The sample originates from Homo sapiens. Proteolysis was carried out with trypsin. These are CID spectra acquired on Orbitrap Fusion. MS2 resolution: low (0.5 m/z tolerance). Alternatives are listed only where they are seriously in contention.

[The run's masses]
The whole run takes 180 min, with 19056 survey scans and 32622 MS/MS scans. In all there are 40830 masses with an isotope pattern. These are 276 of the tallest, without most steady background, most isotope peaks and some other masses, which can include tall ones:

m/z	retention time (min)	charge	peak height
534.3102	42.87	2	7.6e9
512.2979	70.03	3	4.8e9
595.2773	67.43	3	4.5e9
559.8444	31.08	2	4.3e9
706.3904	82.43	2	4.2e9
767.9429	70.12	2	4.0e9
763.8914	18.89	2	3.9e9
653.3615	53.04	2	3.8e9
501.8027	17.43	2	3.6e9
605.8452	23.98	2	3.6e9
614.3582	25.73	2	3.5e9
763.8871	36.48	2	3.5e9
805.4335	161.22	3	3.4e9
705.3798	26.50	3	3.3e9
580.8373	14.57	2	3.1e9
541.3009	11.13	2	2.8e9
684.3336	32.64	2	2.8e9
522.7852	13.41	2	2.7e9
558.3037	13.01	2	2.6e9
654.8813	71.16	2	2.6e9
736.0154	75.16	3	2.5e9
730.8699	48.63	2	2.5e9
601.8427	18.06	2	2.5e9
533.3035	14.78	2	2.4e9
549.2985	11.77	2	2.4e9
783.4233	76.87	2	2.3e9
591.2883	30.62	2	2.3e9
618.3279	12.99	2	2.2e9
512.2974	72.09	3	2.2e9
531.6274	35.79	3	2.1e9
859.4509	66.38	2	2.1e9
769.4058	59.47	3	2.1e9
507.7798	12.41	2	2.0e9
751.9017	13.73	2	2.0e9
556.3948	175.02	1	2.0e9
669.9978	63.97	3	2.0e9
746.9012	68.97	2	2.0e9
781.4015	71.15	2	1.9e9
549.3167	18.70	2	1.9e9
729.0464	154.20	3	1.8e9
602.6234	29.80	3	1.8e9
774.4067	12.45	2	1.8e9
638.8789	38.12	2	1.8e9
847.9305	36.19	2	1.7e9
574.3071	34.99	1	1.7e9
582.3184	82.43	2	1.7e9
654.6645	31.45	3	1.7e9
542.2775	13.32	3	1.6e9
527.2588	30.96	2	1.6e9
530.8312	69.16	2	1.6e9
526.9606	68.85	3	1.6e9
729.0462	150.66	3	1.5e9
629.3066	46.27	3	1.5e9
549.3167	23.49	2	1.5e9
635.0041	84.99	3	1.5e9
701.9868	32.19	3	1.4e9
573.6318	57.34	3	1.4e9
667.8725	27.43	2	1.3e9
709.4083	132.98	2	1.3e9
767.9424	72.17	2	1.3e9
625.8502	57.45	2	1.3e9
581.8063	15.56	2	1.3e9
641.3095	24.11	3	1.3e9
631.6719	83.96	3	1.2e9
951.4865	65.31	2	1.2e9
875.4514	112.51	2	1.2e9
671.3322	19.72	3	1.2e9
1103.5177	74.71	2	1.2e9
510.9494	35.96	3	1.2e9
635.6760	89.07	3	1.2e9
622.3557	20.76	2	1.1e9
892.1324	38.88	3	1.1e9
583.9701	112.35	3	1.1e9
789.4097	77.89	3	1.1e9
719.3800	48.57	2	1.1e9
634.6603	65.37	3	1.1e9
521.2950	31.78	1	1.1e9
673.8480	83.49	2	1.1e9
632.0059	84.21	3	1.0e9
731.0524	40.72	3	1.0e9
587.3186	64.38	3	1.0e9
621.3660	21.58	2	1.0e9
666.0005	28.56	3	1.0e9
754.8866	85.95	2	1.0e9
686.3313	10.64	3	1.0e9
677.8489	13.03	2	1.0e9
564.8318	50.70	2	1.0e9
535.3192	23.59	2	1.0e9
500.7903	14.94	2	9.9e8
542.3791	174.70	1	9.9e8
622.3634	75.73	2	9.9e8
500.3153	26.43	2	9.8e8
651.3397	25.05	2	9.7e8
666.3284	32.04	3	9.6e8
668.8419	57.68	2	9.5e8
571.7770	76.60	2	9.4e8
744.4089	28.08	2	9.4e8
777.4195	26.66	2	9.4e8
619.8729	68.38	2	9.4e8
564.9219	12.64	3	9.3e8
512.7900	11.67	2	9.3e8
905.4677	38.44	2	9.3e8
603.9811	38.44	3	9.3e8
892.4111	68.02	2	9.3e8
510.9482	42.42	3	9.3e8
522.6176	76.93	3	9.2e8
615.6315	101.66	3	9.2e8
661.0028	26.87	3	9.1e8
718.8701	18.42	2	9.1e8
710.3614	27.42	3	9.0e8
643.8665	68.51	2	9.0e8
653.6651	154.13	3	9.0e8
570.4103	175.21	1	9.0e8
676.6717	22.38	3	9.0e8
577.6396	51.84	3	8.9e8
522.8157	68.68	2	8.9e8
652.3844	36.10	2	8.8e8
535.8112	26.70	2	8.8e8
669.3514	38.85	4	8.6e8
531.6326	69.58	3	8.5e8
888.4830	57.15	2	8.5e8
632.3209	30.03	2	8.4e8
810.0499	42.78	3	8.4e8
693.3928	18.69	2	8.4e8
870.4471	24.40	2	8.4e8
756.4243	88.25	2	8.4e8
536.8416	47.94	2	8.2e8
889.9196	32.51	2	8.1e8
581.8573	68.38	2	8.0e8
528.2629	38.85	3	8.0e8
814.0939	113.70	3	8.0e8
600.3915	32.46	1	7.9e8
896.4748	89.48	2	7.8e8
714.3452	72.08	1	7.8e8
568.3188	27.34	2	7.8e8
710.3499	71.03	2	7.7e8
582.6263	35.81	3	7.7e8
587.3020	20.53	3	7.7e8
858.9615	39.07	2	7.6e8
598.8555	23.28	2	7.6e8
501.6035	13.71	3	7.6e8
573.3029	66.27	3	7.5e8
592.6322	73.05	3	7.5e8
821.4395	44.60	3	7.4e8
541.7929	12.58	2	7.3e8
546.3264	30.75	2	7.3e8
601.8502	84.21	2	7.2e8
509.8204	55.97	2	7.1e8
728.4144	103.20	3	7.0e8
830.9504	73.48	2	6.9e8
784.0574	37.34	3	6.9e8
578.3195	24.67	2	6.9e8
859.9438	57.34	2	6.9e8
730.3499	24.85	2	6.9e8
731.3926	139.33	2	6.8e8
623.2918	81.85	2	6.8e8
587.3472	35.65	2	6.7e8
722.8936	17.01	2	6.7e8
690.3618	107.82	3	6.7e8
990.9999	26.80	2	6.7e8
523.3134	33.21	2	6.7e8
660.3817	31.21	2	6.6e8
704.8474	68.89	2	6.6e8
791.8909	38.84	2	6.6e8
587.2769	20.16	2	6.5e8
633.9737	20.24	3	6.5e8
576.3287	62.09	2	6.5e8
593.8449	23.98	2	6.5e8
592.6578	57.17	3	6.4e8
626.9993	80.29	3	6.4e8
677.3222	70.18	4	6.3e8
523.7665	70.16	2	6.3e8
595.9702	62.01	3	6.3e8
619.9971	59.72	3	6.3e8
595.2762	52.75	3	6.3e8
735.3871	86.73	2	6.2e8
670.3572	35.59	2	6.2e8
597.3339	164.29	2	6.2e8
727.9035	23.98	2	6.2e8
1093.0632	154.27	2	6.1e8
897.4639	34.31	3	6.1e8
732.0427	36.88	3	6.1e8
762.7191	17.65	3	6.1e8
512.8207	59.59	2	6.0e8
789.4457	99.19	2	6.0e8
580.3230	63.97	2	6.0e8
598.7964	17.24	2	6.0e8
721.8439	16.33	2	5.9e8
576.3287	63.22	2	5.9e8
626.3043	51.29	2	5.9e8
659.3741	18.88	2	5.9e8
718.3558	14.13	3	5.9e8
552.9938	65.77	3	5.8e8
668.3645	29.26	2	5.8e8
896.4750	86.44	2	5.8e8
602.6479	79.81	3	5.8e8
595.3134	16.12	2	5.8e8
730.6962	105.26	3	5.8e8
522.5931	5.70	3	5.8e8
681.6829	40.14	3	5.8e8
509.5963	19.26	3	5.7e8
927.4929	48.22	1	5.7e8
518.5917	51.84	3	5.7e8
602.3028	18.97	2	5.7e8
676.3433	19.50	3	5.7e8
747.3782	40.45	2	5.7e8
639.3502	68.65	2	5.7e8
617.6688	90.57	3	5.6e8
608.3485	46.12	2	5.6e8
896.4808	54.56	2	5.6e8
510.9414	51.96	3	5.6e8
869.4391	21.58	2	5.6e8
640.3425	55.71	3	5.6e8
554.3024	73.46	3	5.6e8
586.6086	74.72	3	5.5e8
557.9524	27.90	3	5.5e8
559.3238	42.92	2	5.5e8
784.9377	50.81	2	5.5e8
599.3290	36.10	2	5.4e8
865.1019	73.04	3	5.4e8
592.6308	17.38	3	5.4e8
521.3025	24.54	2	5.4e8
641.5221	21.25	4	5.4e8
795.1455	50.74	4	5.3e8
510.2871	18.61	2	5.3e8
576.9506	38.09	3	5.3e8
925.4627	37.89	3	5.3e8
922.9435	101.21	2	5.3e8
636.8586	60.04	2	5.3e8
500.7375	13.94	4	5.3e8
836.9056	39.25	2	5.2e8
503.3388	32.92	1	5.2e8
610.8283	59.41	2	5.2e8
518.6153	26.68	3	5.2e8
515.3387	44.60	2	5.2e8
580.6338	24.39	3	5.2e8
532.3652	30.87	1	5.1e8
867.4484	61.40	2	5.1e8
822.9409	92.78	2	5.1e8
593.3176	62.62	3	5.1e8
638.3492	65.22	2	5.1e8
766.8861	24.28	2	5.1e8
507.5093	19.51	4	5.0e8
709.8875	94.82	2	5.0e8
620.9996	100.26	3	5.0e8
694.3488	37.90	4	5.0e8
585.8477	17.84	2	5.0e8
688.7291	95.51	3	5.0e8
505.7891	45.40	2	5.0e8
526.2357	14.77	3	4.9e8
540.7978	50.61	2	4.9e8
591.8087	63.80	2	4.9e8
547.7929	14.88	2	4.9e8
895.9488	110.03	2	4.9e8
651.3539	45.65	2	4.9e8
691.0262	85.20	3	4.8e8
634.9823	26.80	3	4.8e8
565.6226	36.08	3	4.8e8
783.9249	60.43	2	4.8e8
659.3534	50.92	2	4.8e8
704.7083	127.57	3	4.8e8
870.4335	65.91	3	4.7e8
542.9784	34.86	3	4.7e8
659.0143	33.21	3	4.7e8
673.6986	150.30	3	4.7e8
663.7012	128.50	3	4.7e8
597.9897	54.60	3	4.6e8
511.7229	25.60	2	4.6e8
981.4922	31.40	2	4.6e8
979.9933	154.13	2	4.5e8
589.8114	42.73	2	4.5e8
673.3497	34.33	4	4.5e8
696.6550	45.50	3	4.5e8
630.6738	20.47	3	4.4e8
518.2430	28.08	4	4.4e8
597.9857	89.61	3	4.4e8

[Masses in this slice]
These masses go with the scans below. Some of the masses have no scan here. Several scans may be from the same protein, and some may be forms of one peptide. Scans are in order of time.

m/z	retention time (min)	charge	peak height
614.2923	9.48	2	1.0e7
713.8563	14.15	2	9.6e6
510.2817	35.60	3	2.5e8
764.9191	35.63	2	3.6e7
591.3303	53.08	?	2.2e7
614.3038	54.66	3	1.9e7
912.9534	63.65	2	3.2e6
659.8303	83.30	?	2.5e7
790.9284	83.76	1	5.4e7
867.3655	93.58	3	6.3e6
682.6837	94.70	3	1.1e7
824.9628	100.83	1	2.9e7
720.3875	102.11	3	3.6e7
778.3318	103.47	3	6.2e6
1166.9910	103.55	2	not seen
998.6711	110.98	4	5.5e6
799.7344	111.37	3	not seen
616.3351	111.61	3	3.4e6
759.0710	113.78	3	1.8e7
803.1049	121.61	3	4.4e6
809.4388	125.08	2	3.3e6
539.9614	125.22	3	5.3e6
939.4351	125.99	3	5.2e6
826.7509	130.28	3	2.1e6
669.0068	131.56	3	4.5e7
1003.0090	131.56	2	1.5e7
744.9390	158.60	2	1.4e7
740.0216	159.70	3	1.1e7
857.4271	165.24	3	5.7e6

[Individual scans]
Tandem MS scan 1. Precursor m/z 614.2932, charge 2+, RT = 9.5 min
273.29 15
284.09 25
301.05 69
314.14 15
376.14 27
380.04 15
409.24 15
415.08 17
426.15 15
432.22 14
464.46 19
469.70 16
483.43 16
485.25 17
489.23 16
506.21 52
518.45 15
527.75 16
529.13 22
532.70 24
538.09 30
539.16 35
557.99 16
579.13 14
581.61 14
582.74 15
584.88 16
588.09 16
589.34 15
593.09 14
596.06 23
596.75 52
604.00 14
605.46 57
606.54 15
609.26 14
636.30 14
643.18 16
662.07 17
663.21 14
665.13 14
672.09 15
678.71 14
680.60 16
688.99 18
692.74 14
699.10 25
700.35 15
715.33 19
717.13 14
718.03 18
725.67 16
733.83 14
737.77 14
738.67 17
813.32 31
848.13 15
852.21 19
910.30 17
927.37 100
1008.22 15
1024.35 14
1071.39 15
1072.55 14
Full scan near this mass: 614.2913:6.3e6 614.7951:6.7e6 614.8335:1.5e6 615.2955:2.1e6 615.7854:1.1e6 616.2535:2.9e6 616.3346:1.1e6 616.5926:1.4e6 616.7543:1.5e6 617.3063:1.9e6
Top hit: YHNNC[+57.0215]YK[+229.1629]
Conf.: confident
From: Sodium- and chloride-dependent betaine transporter (SLC6A12, P48065)
Marked peaks: 301.05 [b2], 376.14 [y1], 415.08 [b3], 529.13 [b4], 532.70 [y6++], 539.16 [y2], 605.46 [precursor-H2O++], 672.09 [b5-NH3], 813.32 [y4], 852.21 [b6], 910.30 [y5-NH3], 927.37 [y5]

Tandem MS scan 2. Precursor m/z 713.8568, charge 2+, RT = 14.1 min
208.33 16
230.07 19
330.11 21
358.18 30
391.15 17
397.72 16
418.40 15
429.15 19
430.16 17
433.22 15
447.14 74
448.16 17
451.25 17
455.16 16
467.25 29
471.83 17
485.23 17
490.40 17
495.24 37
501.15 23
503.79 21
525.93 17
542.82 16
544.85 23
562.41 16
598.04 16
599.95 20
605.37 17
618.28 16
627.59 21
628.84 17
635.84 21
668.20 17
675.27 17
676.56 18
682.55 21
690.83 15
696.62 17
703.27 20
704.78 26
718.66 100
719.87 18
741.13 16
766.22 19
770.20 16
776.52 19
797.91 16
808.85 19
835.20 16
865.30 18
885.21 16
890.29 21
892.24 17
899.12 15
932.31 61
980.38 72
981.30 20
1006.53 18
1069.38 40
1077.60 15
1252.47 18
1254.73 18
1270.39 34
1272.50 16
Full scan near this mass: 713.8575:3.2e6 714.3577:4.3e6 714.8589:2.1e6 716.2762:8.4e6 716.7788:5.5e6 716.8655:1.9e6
Top hit: [+229.1629]-QHPC[+57.0215]LDGSAGR
Conf.: confident
From: Sodium- and chloride-dependent betaine transporter (SLC6A12, P48065)
Marked peaks: 330.11 [a1], 358.18 [b1], 418.40 [y8++], 429.15 [y5-H2O], 447.14 [y5], 448.16 [y5 M+1], 467.25 [a2], 495.24 [b2], 675.27 [y7], 704.78 [precursor-H2O++], 835.20 [y8], 865.30 [b5], 932.31 [y9], 980.38 [b6], 981.30 [b6 M+1], 1069.38 [y10], 1252.47 [b10]

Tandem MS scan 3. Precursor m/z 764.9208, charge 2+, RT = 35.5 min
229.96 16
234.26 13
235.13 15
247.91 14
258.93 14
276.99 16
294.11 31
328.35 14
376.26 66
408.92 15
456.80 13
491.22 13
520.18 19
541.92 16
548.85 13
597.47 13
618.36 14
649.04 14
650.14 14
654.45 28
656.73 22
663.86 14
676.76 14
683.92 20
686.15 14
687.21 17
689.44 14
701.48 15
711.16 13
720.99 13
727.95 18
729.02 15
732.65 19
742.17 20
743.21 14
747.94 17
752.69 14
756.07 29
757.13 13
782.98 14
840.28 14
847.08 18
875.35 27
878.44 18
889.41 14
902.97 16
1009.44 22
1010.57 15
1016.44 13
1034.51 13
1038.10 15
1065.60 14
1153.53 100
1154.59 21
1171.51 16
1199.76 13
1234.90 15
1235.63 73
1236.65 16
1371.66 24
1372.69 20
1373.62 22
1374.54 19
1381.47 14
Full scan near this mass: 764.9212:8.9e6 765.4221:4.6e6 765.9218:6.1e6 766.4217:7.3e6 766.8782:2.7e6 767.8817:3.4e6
Top hit: HRPELIEYDK[+229.1629]
Conf.: confident
From: Alpha-actinin-4 (ACTN4, O43707)
Marked peaks: 294.11 [b2], 376.26 [y1], 491.22 [y2], 520.18 [b4], 618.36 [y8++], 654.45 [y3], 756.07 [precursor-H2O++], 875.35 [b7], 878.44 [y5-H2O], 1009.44 [y6], 1010.57 [y6 M+1], 1153.53 [b9], 1154.59 [b9 M+1], 1235.63 [y8], 1236.65 [y8 M+1]

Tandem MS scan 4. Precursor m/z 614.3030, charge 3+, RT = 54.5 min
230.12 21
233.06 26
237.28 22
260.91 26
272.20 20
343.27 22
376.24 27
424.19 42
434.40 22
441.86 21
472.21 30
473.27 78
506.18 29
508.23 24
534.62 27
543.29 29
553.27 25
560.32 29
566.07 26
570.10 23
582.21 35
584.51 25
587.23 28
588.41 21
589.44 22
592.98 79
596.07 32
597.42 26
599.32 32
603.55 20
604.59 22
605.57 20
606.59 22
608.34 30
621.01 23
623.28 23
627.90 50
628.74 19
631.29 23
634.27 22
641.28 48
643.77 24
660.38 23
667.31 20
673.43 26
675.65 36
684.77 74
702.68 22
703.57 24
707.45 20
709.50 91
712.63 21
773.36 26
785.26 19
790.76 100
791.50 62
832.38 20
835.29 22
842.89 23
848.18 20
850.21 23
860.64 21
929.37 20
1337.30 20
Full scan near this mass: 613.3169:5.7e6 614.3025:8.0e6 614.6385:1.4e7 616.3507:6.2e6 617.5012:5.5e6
Top hit: M[+15.9949]LYYGEEHELSPK[+229.1629]
Conf.: confident
From: Laminin subunit alpha-4 (LAMA4, Q16363)
Marked peaks: 233.06 [a2], 237.28 [y2++], 376.24 [y1], 424.19 [b3], 473.27 [y2], 534.62 [y7++], 543.29 [y3-NH3], 560.32 [y3], 587.23 [b4], 599.32 [y8++], 608.34 [precursor-H2O+++], 627.90 [y9++], 641.28 [b10++], 673.43 [y4], 684.77 [b11++], 709.50 [y10++], 773.36 [b6], 790.76 [y11++]

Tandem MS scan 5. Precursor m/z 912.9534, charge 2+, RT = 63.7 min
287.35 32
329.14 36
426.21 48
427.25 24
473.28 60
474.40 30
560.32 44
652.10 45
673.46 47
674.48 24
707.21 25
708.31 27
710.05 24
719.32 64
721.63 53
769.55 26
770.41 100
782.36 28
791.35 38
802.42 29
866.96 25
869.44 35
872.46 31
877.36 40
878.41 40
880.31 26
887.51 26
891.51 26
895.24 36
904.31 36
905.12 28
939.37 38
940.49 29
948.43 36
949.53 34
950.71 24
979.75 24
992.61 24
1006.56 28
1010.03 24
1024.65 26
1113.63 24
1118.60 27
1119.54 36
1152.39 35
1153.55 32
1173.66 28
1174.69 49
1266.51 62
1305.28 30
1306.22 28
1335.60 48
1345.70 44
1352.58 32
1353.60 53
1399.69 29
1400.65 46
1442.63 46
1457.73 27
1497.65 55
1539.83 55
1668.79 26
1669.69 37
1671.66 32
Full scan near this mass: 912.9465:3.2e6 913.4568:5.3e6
Compared with scan 4, this peptide measures about 15.99 Da lighter. Recurring here: scan 4's y2, y3 and y4.
Top hit: MLYYGEEHELSPK[+229.1629]
Conf.: probable
From: Laminin subunit alpha-4 (LAMA4, Q16363)
Marked peaks: 473.28 [y2], 560.32 [y3], 673.46 [y4], 674.48 [y4 M+1], 791.35 [y11++], 802.42 [y5], 904.31 [precursor-H2O++], 939.37 [y6], 1152.39 [b9], 1153.55 [b9 M+1], 1352.58 [b11], 1399.69 [y10-H2O]

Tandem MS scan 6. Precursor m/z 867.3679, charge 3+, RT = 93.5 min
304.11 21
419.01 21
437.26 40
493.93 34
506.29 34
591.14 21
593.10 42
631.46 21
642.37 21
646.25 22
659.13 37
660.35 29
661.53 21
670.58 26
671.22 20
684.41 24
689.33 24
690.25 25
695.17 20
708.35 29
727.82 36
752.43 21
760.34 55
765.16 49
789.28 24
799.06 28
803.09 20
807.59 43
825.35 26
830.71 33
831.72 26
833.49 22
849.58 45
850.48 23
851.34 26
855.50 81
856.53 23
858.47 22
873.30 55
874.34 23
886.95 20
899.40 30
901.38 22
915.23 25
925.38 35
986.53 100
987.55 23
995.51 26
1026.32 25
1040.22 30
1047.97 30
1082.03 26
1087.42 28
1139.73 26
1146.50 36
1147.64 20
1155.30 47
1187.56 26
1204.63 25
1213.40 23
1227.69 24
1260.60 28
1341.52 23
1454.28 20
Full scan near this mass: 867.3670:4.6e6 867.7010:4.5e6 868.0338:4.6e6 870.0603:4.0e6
Top hit: [+229.1629]-C[+57.0215]VAEALLC[+57.0215]NGQDDC[+57.0215]GDSSDER
Conf.: confident
From: Prolow-density lipoprotein receptor-related protein 1 (LRP1, Q07954)
Marked peaks: 304.11 [y2], 419.01 [y3], 506.29 [y4], 593.10 [y5], 642.37 [y11++], 659.13 [b10++], 670.58 [y12++], 689.33 [b4], 690.25 [y6-H2O], 708.35 [y6], 727.82 [y13++], 760.34 [b5], 765.16 [y7], 807.59 [y14++], 855.50 [b6-H2O or y15-H2O++], 873.30 [b6], 874.34 [b6 M+1], 925.38 [y8], 986.53 [b7], 987.55 [b7 M+1], 995.51 [b16-H2O++], 1040.22 [y9], 1047.97 [b17++], 1146.50 [b8], 1147.64 [b8 M+1], 1155.30 [y10], 1204.63 [b20-H2O++], 1213.40 [b20++], 1260.60 [b9], 1454.28 [y13]

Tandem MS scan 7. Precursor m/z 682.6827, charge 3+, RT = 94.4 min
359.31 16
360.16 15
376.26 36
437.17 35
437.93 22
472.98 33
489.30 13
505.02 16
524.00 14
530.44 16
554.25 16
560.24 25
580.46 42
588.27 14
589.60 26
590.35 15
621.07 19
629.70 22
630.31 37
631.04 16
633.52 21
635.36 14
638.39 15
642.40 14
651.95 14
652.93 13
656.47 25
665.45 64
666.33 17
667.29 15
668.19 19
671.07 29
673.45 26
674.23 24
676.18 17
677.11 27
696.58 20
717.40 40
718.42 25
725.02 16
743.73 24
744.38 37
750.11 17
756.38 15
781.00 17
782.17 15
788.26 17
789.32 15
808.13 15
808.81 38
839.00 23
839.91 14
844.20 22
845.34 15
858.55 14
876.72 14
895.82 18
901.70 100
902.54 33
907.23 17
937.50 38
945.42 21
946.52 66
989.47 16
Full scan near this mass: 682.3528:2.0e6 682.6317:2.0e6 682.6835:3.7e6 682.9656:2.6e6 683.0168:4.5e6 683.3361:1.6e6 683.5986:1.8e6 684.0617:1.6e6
Top hit: MLDAEDIVNTARPDEK[+229.1629]
Conf.: confident
From: Alpha-actinin-4 (ACTN4, O43707)
Marked peaks: 359.31 [y4++ or y1-NH3], 376.26 [y1], 472.98 [y6++], 560.24 [b5], 580.46 [y8++], 630.31 [y9++], 665.45 [b12++], 717.40 [y4], 744.38 [y11++], 788.26 [b7], 808.81 [y12++], 844.20 [y13++], 901.70 [y14++]

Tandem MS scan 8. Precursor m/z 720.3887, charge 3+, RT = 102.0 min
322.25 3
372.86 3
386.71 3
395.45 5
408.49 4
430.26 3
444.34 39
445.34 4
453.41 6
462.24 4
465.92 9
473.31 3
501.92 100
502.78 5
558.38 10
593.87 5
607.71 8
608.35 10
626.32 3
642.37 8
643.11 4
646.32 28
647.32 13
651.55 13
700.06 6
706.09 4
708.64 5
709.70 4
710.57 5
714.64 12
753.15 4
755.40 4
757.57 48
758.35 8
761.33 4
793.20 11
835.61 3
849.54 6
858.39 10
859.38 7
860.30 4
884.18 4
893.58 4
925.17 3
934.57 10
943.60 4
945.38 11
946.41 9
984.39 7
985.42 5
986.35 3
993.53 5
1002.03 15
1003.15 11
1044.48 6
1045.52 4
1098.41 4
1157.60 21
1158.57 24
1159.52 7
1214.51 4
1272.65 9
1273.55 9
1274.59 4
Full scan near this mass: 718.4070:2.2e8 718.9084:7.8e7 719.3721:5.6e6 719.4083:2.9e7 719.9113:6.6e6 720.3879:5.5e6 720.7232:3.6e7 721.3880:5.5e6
Top hit: [+229.1629]-GSLREDDLVSPDALSTVR
Conf.: confident
From: Paladin (PALD1, Q9ULE6)
Marked peaks: 322.25 [b4++], 386.71 [b5++], 444.34 [b6++], 462.24 [y4], 473.31 [y9++], 501.92 [b7++], 558.38 [b8++ or y15+++], 607.71 [b9++], 626.32 [b4-NH3], 642.37 [b10-H2O++], 646.32 [y6], 647.32 [y6 M+1], 651.55 [b10++], 700.06 [b11++], 714.64 [precursor-H2O+++], 755.40 [b5-NH3], 757.57 [b12++], 761.33 [y7], 793.20 [b13++], 849.54 [b14++], 858.39 [y8], 934.57 [b16-H2O++], 943.60 [b16++], 945.38 [y9], 1044.48 [y10], 1045.52 [y10 M+1], 1157.60 [y11], 1214.51 [b9], 1272.65 [y12]

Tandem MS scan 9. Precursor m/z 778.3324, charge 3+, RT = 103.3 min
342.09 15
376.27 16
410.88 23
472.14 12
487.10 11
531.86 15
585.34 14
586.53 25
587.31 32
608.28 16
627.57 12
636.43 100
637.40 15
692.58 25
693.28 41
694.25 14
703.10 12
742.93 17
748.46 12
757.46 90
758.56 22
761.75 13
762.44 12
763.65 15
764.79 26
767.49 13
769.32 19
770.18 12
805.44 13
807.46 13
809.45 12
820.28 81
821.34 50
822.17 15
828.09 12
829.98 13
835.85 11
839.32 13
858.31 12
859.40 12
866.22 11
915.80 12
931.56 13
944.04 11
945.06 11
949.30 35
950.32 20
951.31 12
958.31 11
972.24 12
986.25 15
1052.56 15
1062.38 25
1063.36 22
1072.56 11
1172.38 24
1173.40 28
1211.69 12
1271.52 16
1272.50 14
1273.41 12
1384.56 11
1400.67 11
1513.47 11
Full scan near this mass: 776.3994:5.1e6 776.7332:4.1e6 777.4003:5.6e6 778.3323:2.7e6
Top hit: [+229.1629]-C[+57.0215]SC[+57.0215]YEGWVLEPDGESC[+57.0215]R
Conf.: confident
From: Prolow-density lipoprotein receptor-related protein 1 (LRP1, Q07954)
Marked peaks: 531.86 [y9++], 608.28 [y5], 636.43 [b8++], 693.28 [b9++], 703.10 [y12++], 748.46 [b10-H2O++], 757.46 [b10++], 767.49 [y13++], 820.28 [y7], 821.34 [y7 M+1], 949.30 [y8], 950.32 [y8 M+1], 958.31 [a6], 972.24 [y16++], 986.25 [b6], 1062.38 [y9], 1172.38 [b7], 1271.52 [b8], 1272.50 [b8 M+1], 1384.56 [b9]

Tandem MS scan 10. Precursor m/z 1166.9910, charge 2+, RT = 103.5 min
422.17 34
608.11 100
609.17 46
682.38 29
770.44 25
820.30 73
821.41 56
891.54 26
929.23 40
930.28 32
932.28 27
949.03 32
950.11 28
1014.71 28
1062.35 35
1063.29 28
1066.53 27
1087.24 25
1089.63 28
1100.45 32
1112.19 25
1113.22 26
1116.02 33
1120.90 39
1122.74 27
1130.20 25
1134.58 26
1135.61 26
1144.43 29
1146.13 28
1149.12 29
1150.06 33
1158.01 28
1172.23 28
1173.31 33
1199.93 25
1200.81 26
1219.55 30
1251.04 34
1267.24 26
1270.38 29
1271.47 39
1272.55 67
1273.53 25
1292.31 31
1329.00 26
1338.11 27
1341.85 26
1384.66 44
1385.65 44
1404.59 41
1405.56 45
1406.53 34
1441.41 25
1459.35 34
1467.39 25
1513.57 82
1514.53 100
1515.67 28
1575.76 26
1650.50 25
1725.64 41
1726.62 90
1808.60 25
The same neutral mass as scan 9, at another charge and at about the same time. Shared peaks include that scan's b7, b8, b9, y5, y7, y8 and y9.
Top hit: [+229.1629]-C[+57.0215]SC[+57.0215]YEGWVLEPDGESC[+57.0215]R
Conf.: probable
From: Prolow-density lipoprotein receptor-related protein 1 (LRP1, Q07954)
Marked peaks: 422.17 [y3], 608.11 [y5], 820.30 [y7], 929.23 [b5], 932.28 [y8-NH3], 949.03 [y8], 1062.35 [y9], 1063.29 [y9 M+1], 1144.43 [a7 or y10-NH3], 1158.01 [precursor-H2O++], 1172.23 [b7], 1271.47 [b8], 1384.66 [b9], 1385.65 [b9 M+1], 1404.59 [y12], 1405.56 [y12 M+1], 1513.57 [b10], 1725.64 [b12]

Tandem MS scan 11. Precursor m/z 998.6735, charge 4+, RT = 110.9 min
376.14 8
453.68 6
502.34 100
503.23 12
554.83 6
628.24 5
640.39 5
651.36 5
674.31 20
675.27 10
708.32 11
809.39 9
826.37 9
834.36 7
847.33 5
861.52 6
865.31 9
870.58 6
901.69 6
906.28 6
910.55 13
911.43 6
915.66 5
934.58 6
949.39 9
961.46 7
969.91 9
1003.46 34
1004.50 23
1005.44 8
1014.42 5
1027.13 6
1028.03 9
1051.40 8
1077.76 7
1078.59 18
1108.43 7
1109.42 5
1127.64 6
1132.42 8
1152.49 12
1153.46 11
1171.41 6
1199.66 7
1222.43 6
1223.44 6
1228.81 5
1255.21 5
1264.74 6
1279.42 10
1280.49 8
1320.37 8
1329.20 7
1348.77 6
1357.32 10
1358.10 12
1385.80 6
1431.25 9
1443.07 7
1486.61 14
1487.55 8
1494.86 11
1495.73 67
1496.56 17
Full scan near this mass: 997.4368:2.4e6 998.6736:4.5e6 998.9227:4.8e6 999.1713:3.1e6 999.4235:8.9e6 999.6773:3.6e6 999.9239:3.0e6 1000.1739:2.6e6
Top hit: [+229.1629]-NC[+57.0215]AVC[+57.0215]NC[+57.0215]GGGPC[+57.0215]DSVTGEC[+57.0215]LEEGFEPPTGC[+57.0215]DK[+229.1629]
Conf.: confident
From: a variant or close relative of Laminin subunit alpha-4 (LAMA4, Q16363)
Marked peaks: 376.14 [y1], 453.68 [y6++], 502.34 [y7++], 651.36 [y3], 674.31 [b4], 675.27 [b4 M+1], 708.32 [y4], 809.39 [y5], 826.37 [b13++], 834.36 [b5], 906.28 [y6], 934.58 [y14++], 969.91 [b16++], 1003.46 [y7], 1004.50 [y7 M+1], 1108.43 [b7], 1109.42 [b7 M+1], 1127.64 [y18++], 1132.42 [y8], 1199.66 [b20++], 1222.43 [b9], 1223.44 [b9 M+1], 1279.42 [b10], 1280.49 [b10 M+1], 1357.32 [y22++ or b23++], 1385.80 [y23++], 1443.07 [y25++], 1494.86 [b25++]

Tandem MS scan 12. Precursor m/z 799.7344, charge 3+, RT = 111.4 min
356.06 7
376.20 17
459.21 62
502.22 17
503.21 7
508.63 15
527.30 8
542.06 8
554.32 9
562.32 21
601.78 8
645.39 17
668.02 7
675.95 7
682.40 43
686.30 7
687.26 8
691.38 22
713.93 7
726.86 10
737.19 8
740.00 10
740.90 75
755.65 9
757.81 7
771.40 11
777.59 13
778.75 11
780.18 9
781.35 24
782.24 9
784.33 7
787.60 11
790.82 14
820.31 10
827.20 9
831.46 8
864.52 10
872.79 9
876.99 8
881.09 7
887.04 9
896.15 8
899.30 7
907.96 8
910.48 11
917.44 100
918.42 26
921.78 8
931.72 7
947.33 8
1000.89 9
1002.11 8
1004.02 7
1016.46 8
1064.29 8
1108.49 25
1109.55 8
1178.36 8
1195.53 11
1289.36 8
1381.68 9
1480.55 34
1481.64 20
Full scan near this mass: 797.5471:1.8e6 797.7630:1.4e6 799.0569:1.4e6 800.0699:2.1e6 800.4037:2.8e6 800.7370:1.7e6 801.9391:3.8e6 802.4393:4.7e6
Top hit: VAVQEC[+57.0215]GPPAVSWVPEEGEK[+229.1629]
Conf.: confident
From: Sodium- and chloride-dependent betaine transporter (SLC6A12, P48065)
Marked peaks: 376.20 [y1], 459.21 [y6++], 508.63 [y7++], 527.30 [b5], 562.32 [y3], 601.78 [y8++], 645.39 [y9++], 682.40 [b13-H2O++], 687.26 [b6], 691.38 [y4], 740.90 [b14++], 820.31 [y5], 827.20 [y13++], 917.44 [y6], 1000.89 [y16++], 1016.46 [y7], 1064.29 [y17++], 1108.49 [b11], 1109.55 [b11 M+1], 1195.53 [b12], 1381.68 [b13], 1480.55 [b14], 1481.64 [b14 M+1]

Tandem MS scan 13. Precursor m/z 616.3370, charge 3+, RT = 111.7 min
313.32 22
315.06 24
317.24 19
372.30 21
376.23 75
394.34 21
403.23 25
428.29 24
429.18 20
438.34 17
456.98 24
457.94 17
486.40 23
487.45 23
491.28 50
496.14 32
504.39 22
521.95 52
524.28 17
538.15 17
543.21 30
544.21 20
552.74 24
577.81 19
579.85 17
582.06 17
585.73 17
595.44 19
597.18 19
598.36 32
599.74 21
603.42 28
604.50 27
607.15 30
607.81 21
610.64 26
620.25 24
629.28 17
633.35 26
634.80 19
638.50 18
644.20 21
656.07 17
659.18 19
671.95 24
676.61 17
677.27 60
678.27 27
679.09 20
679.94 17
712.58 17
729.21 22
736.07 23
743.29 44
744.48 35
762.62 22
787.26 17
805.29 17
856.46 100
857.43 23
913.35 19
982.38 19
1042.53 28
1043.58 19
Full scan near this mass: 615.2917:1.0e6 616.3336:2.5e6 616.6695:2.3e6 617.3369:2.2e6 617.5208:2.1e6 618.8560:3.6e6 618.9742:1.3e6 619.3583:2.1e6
Top hit: [+229.1629]-EVWVIGEQGEDK[+229.1629]
Conf.: confident
From: Ubiquitin-conjugating enzyme E2 variant 3 (UEVLD, Q8IX04)
Marked peaks: 376.23 [y1], 491.28 [y2], 496.14 [y7++], 521.95 [b7++], 552.74 [y8++], 585.73 [b8++], 620.25 [y3], 677.27 [y4], 678.27 [y4 M+1], 743.29 [b4], 805.29 [y5], 856.46 [b5], 857.43 [b5 M+1], 1042.53 [b7], 1043.58 [b7 M+1]

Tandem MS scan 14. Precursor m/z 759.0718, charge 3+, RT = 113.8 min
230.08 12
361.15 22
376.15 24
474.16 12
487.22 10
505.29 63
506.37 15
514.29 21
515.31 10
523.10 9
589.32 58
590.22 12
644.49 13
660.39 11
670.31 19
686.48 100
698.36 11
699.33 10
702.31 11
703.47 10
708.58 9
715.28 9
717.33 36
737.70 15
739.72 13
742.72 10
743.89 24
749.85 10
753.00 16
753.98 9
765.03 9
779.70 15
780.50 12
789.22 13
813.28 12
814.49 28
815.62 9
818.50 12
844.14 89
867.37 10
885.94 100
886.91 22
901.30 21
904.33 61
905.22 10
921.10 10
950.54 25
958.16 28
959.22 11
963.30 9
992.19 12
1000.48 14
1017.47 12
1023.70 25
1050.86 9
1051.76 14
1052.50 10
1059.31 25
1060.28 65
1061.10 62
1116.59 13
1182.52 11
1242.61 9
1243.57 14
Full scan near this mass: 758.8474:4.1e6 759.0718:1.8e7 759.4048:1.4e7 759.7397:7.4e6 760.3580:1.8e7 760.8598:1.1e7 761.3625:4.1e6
Against scan 7, the neutral mass is about 229.17 Da heavier. The peaks in common include scan 7's y1, y4, y11++, y13++ and y14++. Shifted by that mass: that scan's b7 to 1017.47.
Top hit: [+229.1629]-MLDAEDIVNTARPDEK[+229.1629]
Conf.: confident
From: Alpha-actinin-4 (ACTN4, O43707)
Marked peaks: 361.15 [b1], 376.15 [y1], 474.16 [b2], 487.22 [y2-H2O], 505.29 [y2], 506.37 [y2 M+1], 589.32 [b3], 590.22 [b3 M+1], 660.39 [b4], 686.48 [y10++], 702.31 [b11++], 717.33 [y4], 743.89 [y11++], 753.00 [precursor-H2O+++], 844.14 [y13++], 885.94 [b14++], 901.30 [y14++], 904.33 [b6], 905.22 [b6 M+1], 950.54 [b15++], 958.16 [y15++], 1017.47 [b7], 1116.59 [b8]

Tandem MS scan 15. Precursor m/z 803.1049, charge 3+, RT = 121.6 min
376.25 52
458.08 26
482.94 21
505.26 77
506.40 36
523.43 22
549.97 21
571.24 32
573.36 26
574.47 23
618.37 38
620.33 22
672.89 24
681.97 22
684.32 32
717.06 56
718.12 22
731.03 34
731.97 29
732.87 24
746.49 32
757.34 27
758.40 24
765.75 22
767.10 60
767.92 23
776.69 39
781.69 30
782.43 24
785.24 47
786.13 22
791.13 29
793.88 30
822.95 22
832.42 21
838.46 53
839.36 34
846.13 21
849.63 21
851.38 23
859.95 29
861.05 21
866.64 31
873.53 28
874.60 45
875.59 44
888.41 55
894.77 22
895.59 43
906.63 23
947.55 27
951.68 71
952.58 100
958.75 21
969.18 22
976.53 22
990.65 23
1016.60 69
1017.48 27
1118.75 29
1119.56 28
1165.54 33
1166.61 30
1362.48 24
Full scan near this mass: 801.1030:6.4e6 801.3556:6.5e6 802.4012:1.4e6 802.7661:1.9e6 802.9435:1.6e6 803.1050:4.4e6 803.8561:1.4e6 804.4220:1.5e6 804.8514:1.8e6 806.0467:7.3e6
Top hit: [+229.1629]-VEDPPAPTEPVAVEQLEK[+229.1629] as its M+1 isotope
Conf.: likely
Next best: [+229.1629]-VEDPPAPTEPVAVEQ[+0.9840]LEK[+229.1629] (unlikely)
From: Nitric oxide synthase 3 (NOS3, P29474)
Marked peaks (best match): 376.25 [y1], 505.26 [y2], 506.40 [y2 M+1], 523.43 [y7++], 573.36 [b3], 618.37 [y3], 717.06 [b12++], 746.49 [y4], 757.34 [b13-H2O++], 785.24 [y12++], 838.46 [b6], 839.36 [b6 M+1], 859.95 [y14-H2O++], 951.68 [b16++], 1165.54 [b9], 1166.61 [b9 M+1]

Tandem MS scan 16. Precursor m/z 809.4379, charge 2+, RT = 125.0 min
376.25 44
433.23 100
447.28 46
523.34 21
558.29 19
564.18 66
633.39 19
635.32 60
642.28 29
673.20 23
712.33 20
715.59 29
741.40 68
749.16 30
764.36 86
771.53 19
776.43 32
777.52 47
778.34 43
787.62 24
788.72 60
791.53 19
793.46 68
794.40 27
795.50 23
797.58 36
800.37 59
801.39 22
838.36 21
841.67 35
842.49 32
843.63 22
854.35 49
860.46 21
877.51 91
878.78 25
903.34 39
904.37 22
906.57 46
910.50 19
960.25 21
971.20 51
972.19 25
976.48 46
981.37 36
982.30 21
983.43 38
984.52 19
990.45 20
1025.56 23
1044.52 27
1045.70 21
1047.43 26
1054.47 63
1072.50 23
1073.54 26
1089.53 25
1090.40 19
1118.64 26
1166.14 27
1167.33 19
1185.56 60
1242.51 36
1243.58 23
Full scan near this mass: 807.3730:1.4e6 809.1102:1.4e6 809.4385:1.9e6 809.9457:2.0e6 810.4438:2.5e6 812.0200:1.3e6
Top hit: IGEAEAAVIEAMGK[+229.1629]
Conf.: confident
From: Flotillin-2 (FLOT2, Q14254)
Marked peaks: 376.25 [y1], 433.23 [y2], 564.18 [y3], 635.32 [y4], 642.28 [b7], 741.40 [b8], 764.36 [y5], 800.37 [precursor-H2O++], 854.35 [b9], 860.46 [y6-NH3], 877.51 [y6], 976.48 [y7], 983.43 [b10], 984.52 [b10 M+1], 1047.43 [y8], 1054.47 [b11], 1118.64 [y9], 1185.56 [b12], 1242.51 [b13], 1243.58 [b13 M+1]

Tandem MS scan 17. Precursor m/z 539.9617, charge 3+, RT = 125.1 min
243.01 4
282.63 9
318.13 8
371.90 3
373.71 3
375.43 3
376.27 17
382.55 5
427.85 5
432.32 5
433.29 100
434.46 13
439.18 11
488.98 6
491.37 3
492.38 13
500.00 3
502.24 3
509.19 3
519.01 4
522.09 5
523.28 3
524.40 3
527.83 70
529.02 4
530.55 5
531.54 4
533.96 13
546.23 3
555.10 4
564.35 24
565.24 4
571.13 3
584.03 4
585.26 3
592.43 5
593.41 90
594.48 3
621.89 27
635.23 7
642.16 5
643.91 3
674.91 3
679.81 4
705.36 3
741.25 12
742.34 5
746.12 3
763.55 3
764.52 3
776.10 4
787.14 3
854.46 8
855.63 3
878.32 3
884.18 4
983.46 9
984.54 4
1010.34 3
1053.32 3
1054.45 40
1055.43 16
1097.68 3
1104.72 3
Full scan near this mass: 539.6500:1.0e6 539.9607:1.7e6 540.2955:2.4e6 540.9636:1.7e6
Same neutral mass as scan 16, in a different charge state and at about the same time. Recurring here: scan 16's b8, b9, b10, b11, y1, y2, y3 and y5.
Top hit: IGEAEAAVIEAMGK[+229.1629]
Conf.: confident
From: Flotillin-2 (FLOT2, Q14254)
Marked peaks: 282.63 [y3++], 376.27 [y1], 433.29 [y2], 434.46 [y2 M+1], 439.18 [y6++], 492.38 [b10++], 527.83 [b11++], 533.96 [precursor-H2O+++], 564.35 [y3], 565.24 [y3 M+1], 593.41 [b12++], 621.89 [b13++], 741.25 [b8], 742.34 [b8 M+1], 764.52 [y5], 854.46 [b9], 855.63 [b9 M+1], 983.46 [b10], 984.54 [b10 M+1], 1054.45 [b11], 1055.43 [b11 M+1]

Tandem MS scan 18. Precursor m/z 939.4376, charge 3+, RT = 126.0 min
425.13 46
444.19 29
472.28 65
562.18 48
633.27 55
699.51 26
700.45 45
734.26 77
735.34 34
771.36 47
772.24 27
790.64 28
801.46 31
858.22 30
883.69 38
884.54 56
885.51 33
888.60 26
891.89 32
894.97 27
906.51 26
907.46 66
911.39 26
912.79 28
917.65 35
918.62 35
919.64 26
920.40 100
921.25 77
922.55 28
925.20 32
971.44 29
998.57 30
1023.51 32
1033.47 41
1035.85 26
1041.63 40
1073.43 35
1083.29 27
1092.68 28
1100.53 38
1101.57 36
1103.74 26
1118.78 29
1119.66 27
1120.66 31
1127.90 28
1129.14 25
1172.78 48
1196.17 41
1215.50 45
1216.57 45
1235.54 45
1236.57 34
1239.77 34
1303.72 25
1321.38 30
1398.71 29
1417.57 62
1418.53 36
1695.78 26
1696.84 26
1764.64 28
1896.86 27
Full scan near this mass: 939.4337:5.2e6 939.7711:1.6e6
Top hit: [+229.1629]-LEPSDLSEDSDYDSIWTAHSYR as its M+1 isotope
Conf.: confident
From: Rho guanine nucleotide exchange factor 7 (ARHGEF7, Q14155)
Marked peaks: 425.13 [y3], 444.19 [a2], 472.28 [b2], 562.18 [y4], 633.27 [y5], 734.26 [y6], 735.34 [y6 M+1], 771.36 [b5], 772.24 [b5 M+1], 790.64 [b12++], 858.22 [y14++], 884.54 [b6], 885.51 [b6 M+1], 891.89 [b14++], 920.40 [y7], 971.44 [b7], 1033.47 [y8], 1041.63 [b16++], 1100.53 [b8], 1120.66 [y9], 1127.90 [b18++], 1172.78 [y20++], 1196.17 [b19++], 1215.50 [b9], 1235.54 [y10], 1236.57 [y10 M+1], 1239.77 [b20++], 1321.38 [b21++], 1398.71 [y11], 1417.57 [b11], 1418.53 [b11 M+1], 1695.78 [b13], 1696.84 [b13 M+1], 1764.64 [b14-H2O]

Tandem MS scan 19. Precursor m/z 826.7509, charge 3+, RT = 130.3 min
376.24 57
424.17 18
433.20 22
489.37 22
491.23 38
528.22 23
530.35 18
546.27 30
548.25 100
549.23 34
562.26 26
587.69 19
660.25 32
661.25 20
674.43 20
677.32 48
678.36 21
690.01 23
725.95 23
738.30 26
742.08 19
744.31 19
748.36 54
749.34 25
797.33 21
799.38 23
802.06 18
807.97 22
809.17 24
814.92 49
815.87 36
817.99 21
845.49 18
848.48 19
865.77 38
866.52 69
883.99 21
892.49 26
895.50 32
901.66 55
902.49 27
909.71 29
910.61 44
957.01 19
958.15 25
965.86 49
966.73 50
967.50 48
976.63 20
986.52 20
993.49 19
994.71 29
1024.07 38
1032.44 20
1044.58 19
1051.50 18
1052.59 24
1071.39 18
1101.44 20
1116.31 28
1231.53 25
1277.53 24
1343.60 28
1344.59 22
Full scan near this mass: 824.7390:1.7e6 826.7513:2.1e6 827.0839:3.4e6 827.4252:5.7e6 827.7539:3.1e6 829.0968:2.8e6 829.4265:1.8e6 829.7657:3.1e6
Top hit: TFPTVNPSTGEVIC[+57.0215]QVAEGDK[+229.1629]
Conf.: confident
From: Aldehyde dehydrogenase, mitochondrial (ALDH2, P05091)
Marked peaks: 376.24 [y1], 424.17 [y6++], 491.23 [y2], 528.22 [b5-H2O], 546.27 [b5], 548.25 [y3], 549.23 [y3 M+1], 660.25 [b6], 674.43 [y10++], 677.32 [y4], 678.36 [y4 M+1], 748.36 [y5], 749.34 [y5 M+1], 817.99 [y13++], 865.77 [b16++], 892.49 [b17-H2O++], 901.66 [b17++], 957.01 [b18-H2O++], 965.86 [b18++], 966.73 [y16++], 994.71 [b19++], 1231.53 [y9-NH3], 1343.60 [b13], 1344.59 [b13 M+1]

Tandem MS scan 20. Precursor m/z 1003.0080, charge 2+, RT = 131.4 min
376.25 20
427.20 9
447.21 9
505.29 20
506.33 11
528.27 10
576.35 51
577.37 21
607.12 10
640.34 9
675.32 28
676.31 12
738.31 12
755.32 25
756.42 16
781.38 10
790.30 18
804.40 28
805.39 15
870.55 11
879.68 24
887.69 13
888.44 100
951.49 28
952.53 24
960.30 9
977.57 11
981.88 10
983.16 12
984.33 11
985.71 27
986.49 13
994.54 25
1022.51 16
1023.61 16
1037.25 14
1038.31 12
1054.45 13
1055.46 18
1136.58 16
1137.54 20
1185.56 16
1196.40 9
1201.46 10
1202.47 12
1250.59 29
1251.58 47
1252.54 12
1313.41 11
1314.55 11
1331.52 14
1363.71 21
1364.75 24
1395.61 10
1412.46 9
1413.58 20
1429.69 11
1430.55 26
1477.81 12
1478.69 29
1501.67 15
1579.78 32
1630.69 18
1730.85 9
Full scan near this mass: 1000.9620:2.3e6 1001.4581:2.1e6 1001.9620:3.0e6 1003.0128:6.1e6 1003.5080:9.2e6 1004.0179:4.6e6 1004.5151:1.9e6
Top hit: DDPVTNLNNAFEVAEK[+229.1629]
Conf.: confident
From: Alpha-actinin-4 (ACTN4, O43707)
Marked peaks: 376.25 [y1], 427.20 [b4], 505.29 [y2], 528.27 [b5], 576.35 [y3], 577.37 [y3 M+1], 675.32 [y4], 676.31 [y4 M+1], 738.31 [b7-NH3], 755.32 [b7], 804.40 [y5], 805.39 [y5 M+1], 888.44 [y14++], 951.49 [y6], 1022.51 [y7], 1054.45 [b10], 1136.58 [y8], 1201.46 [b11], 1250.59 [y9], 1363.71 [y10], 1429.69 [b13], 1477.81 [y11]

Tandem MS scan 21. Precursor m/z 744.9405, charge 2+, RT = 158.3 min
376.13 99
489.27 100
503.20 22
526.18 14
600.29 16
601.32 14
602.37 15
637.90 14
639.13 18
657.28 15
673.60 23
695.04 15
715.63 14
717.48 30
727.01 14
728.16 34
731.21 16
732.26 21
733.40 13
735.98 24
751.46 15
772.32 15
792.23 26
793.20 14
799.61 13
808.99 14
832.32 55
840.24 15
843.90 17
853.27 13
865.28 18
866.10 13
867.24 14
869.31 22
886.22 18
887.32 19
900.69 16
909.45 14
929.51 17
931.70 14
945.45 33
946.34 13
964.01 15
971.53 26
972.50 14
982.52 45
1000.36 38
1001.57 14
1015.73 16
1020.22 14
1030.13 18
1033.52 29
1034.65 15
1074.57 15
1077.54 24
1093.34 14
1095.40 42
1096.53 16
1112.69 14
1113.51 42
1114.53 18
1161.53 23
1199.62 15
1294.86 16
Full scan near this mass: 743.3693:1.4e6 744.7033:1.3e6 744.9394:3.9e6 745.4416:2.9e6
Top hit: LTLSELDDIIK[+229.1629]
Conf.: confident
From: Laminin subunit alpha-4 (LAMA4, Q16363)
Marked peaks: 376.13 [y1], 489.27 [y2], 526.18 [b5-H2O], 602.37 [y3], 637.90 [y9++], 657.28 [b6], 717.48 [y4], 735.98 [precursor-H2O++], 772.32 [b7], 832.32 [y5], 869.31 [b8-H2O], 887.32 [b8], 945.45 [y6], 946.34 [y6 M+1], 1000.36 [b9], 1074.57 [y7], 1095.40 [b10-H2O], 1096.53 [b10-H2O M+1], 1113.51 [b10], 1114.53 [b10 M+1], 1161.53 [y8]

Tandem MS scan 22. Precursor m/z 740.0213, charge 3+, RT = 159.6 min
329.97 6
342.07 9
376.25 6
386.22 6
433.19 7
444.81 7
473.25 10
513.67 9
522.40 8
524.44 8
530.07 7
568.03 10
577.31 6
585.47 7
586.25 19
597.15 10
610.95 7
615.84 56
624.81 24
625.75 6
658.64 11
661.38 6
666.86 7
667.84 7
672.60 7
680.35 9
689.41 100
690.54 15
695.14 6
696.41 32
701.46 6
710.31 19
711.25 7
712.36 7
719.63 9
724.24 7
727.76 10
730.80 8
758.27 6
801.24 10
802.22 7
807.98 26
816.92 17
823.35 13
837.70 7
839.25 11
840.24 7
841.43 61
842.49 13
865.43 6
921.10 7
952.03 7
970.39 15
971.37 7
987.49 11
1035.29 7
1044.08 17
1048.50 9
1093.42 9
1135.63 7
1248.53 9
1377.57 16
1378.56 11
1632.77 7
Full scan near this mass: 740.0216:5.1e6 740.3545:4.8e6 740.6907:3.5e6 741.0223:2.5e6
Top hit: [+229.1629]-WQEQSC[+57.0215]SLEPSAPEDLL
Conf.: probable
From: Paladin (PALD1, Q9ULE6)
Marked peaks: 342.07 [y3-H2O], 586.25 [y5], 615.84 [b8-H2O++], 624.81 [b8++], 680.35 [b9-H2O++], 689.41 [b9++], 801.24 [b4], 802.22 [b4 M+1], 807.98 [b12-H2O++], 816.92 [b12++], 823.35 [y8-H2O], 841.43 [y8], 842.49 [y8 M+1], 865.43 [b13++], 921.10 [b14-H2O++], 970.39 [y9], 971.37 [y9 M+1], 987.49 [b15++], 1044.08 [b16++], 1048.50 [b6], 1248.53 [b8], 1377.57 [b9], 1378.56 [b9 M+1], 1632.77 [b12]

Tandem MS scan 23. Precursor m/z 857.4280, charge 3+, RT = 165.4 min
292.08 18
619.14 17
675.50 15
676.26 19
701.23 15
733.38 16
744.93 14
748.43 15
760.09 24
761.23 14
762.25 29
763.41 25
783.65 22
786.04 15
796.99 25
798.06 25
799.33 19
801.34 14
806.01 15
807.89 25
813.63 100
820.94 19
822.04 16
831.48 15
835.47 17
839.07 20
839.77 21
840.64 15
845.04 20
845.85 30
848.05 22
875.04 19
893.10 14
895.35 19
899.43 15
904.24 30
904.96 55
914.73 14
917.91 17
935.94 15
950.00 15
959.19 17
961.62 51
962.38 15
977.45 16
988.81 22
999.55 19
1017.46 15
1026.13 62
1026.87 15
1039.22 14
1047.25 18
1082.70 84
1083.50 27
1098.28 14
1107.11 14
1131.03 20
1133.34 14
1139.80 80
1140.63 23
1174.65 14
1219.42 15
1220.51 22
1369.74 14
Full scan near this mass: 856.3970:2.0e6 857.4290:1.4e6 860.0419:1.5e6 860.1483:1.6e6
Top hit: [+229.1629]-EENVGLHQTLDQTLNELNC[+57.0215]I as its M+1 isotope
Conf.: likely
Next best: [+229.1629]-EENVGLHQTLDQTLNELN[+0.9840]C[+57.0215]I (unlikely)
From: Tropomyosin alpha-4 chain (TPM4, P67936)
Marked peaks (best match): 292.08 [y2], 676.26 [b10++], 701.23 [b4], 733.38 [b11++], 762.25 [y6], 839.07 [b13-H2O++], 848.05 [b13++], 904.96 [b14++], 961.62 [b15++], 1026.13 [b16++], 1082.70 [b17++], 1139.80 [b18++], 1219.42 [y10 or b19++], 1220.51 [b9-NH3]

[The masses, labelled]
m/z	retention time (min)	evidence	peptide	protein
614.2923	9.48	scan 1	YHNNC[+57.0215]YK[+229.1629]	SLC6A12
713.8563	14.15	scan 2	[+229.1629]-QHPC[+57.0215]LDGSAGR	SLC6A12
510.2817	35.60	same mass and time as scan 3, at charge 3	HRPELIEYDK[+229.1629]	ACTN4
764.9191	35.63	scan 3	HRPELIEYDK[+229.1629]	ACTN4
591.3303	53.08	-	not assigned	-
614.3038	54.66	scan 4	M[+15.9949]LYYGEEHELSPK[+229.1629]	LAMA4
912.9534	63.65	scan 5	MLYYGEEHELSPK[+229.1629]	LAMA4
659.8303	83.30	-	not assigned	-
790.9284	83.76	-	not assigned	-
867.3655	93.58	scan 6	[+229.1629]-C[+57.0215]VAEALLC[+57.0215]NGQDDC[+57.0215]GDSSDER	LRP1
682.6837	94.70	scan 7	MLDAEDIVNTARPDEK[+229.1629]	ACTN4
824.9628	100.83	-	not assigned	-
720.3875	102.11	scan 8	[+229.1629]-GSLREDDLVSPDALSTVR	PALD1
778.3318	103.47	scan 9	[+229.1629]-C[+57.0215]SC[+57.0215]YEGWVLEPDGESC[+57.0215]R	LRP1
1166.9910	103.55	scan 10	[+229.1629]-C[+57.0215]SC[+57.0215]YEGWVLEPDGESC[+57.0215]R	LRP1
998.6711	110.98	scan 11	[+229.1629]-NC[+57.0215]AVC[+57.0215]NC[+57.0215]GGGPC[+57.0215]DSVTGEC[+57.0215]LEEGFEPPTGC[+57.0215]DK[+229.1629]	a variant or close relative of LAMA4
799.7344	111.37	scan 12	VAVQEC[+57.0215]GPPAVSWVPEEGEK[+229.1629]	SLC6A12
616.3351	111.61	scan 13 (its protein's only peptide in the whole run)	[+229.1629]-EVWVIGEQGEDK[+229.1629]	UEVLD (rests on one peptide)
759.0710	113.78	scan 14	[+229.1629]-MLDAEDIVNTARPDEK[+229.1629]	ACTN4
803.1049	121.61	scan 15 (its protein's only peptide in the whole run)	[+229.1629]-VEDPPAPTEPVAVEQLEK[+229.1629] as its M+1 isotope (uncertain)	NOS3 (rests on one peptide)
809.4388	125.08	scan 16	IGEAEAAVIEAMGK[+229.1629]	FLOT2
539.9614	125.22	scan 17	IGEAEAAVIEAMGK[+229.1629]	FLOT2
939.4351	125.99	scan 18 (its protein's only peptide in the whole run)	[+229.1629]-LEPSDLSEDSDYDSIWTAHSYR as its M+1 isotope	ARHGEF7 (rests on one peptide)
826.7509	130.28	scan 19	TFPTVNPSTGEVIC[+57.0215]QVAEGDK[+229.1629]	ALDH2
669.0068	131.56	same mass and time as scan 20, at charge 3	DDPVTNLNNAFEVAEK[+229.1629]	ACTN4
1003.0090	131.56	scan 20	DDPVTNLNNAFEVAEK[+229.1629]	ACTN4
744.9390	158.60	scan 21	LTLSELDDIIK[+229.1629]	LAMA4
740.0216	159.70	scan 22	[+229.1629]-WQEQSC[+57.0215]SLEPSAPEDLL	PALD1
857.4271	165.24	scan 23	[+229.1629]-EENVGLHQTLDQTLNELNC[+57.0215]I as its M+1 isotope (modification uncertain)	TPM4

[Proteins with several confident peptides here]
- Scans 1, 2 and 12: 3 peptides of Sodium- and chloride-dependent betaine transporter (SLC6A12, P48065). These scans cover residues 5-24, 311-317 and 584-594 of its 614 residues.
- Scans 3, 7, 14 and 20: 3 peptides of Alpha-actinin-4 (ACTN4, O43707). These scans cover residues 205-214, 218-233 and 240-255 of its 911 residues.
- Scans 4, 5, 11 and 21: 3 peptides of Laminin subunit alpha-4 (LAMA4, Q16363) or of its close relatives.
- Scans 6, 9 and 10: 2 peptides of Prolow-density lipoprotein receptor-related protein 1 (LRP1, Q07954). These scans cover residues 1246-1262 and 2917-2937 of its 4544 residues.
- Scans 8 and 22: 2 peptides of Paladin (PALD1, Q9ULE6). These scans cover residues 482-499 and 840-856 of its 856 residues.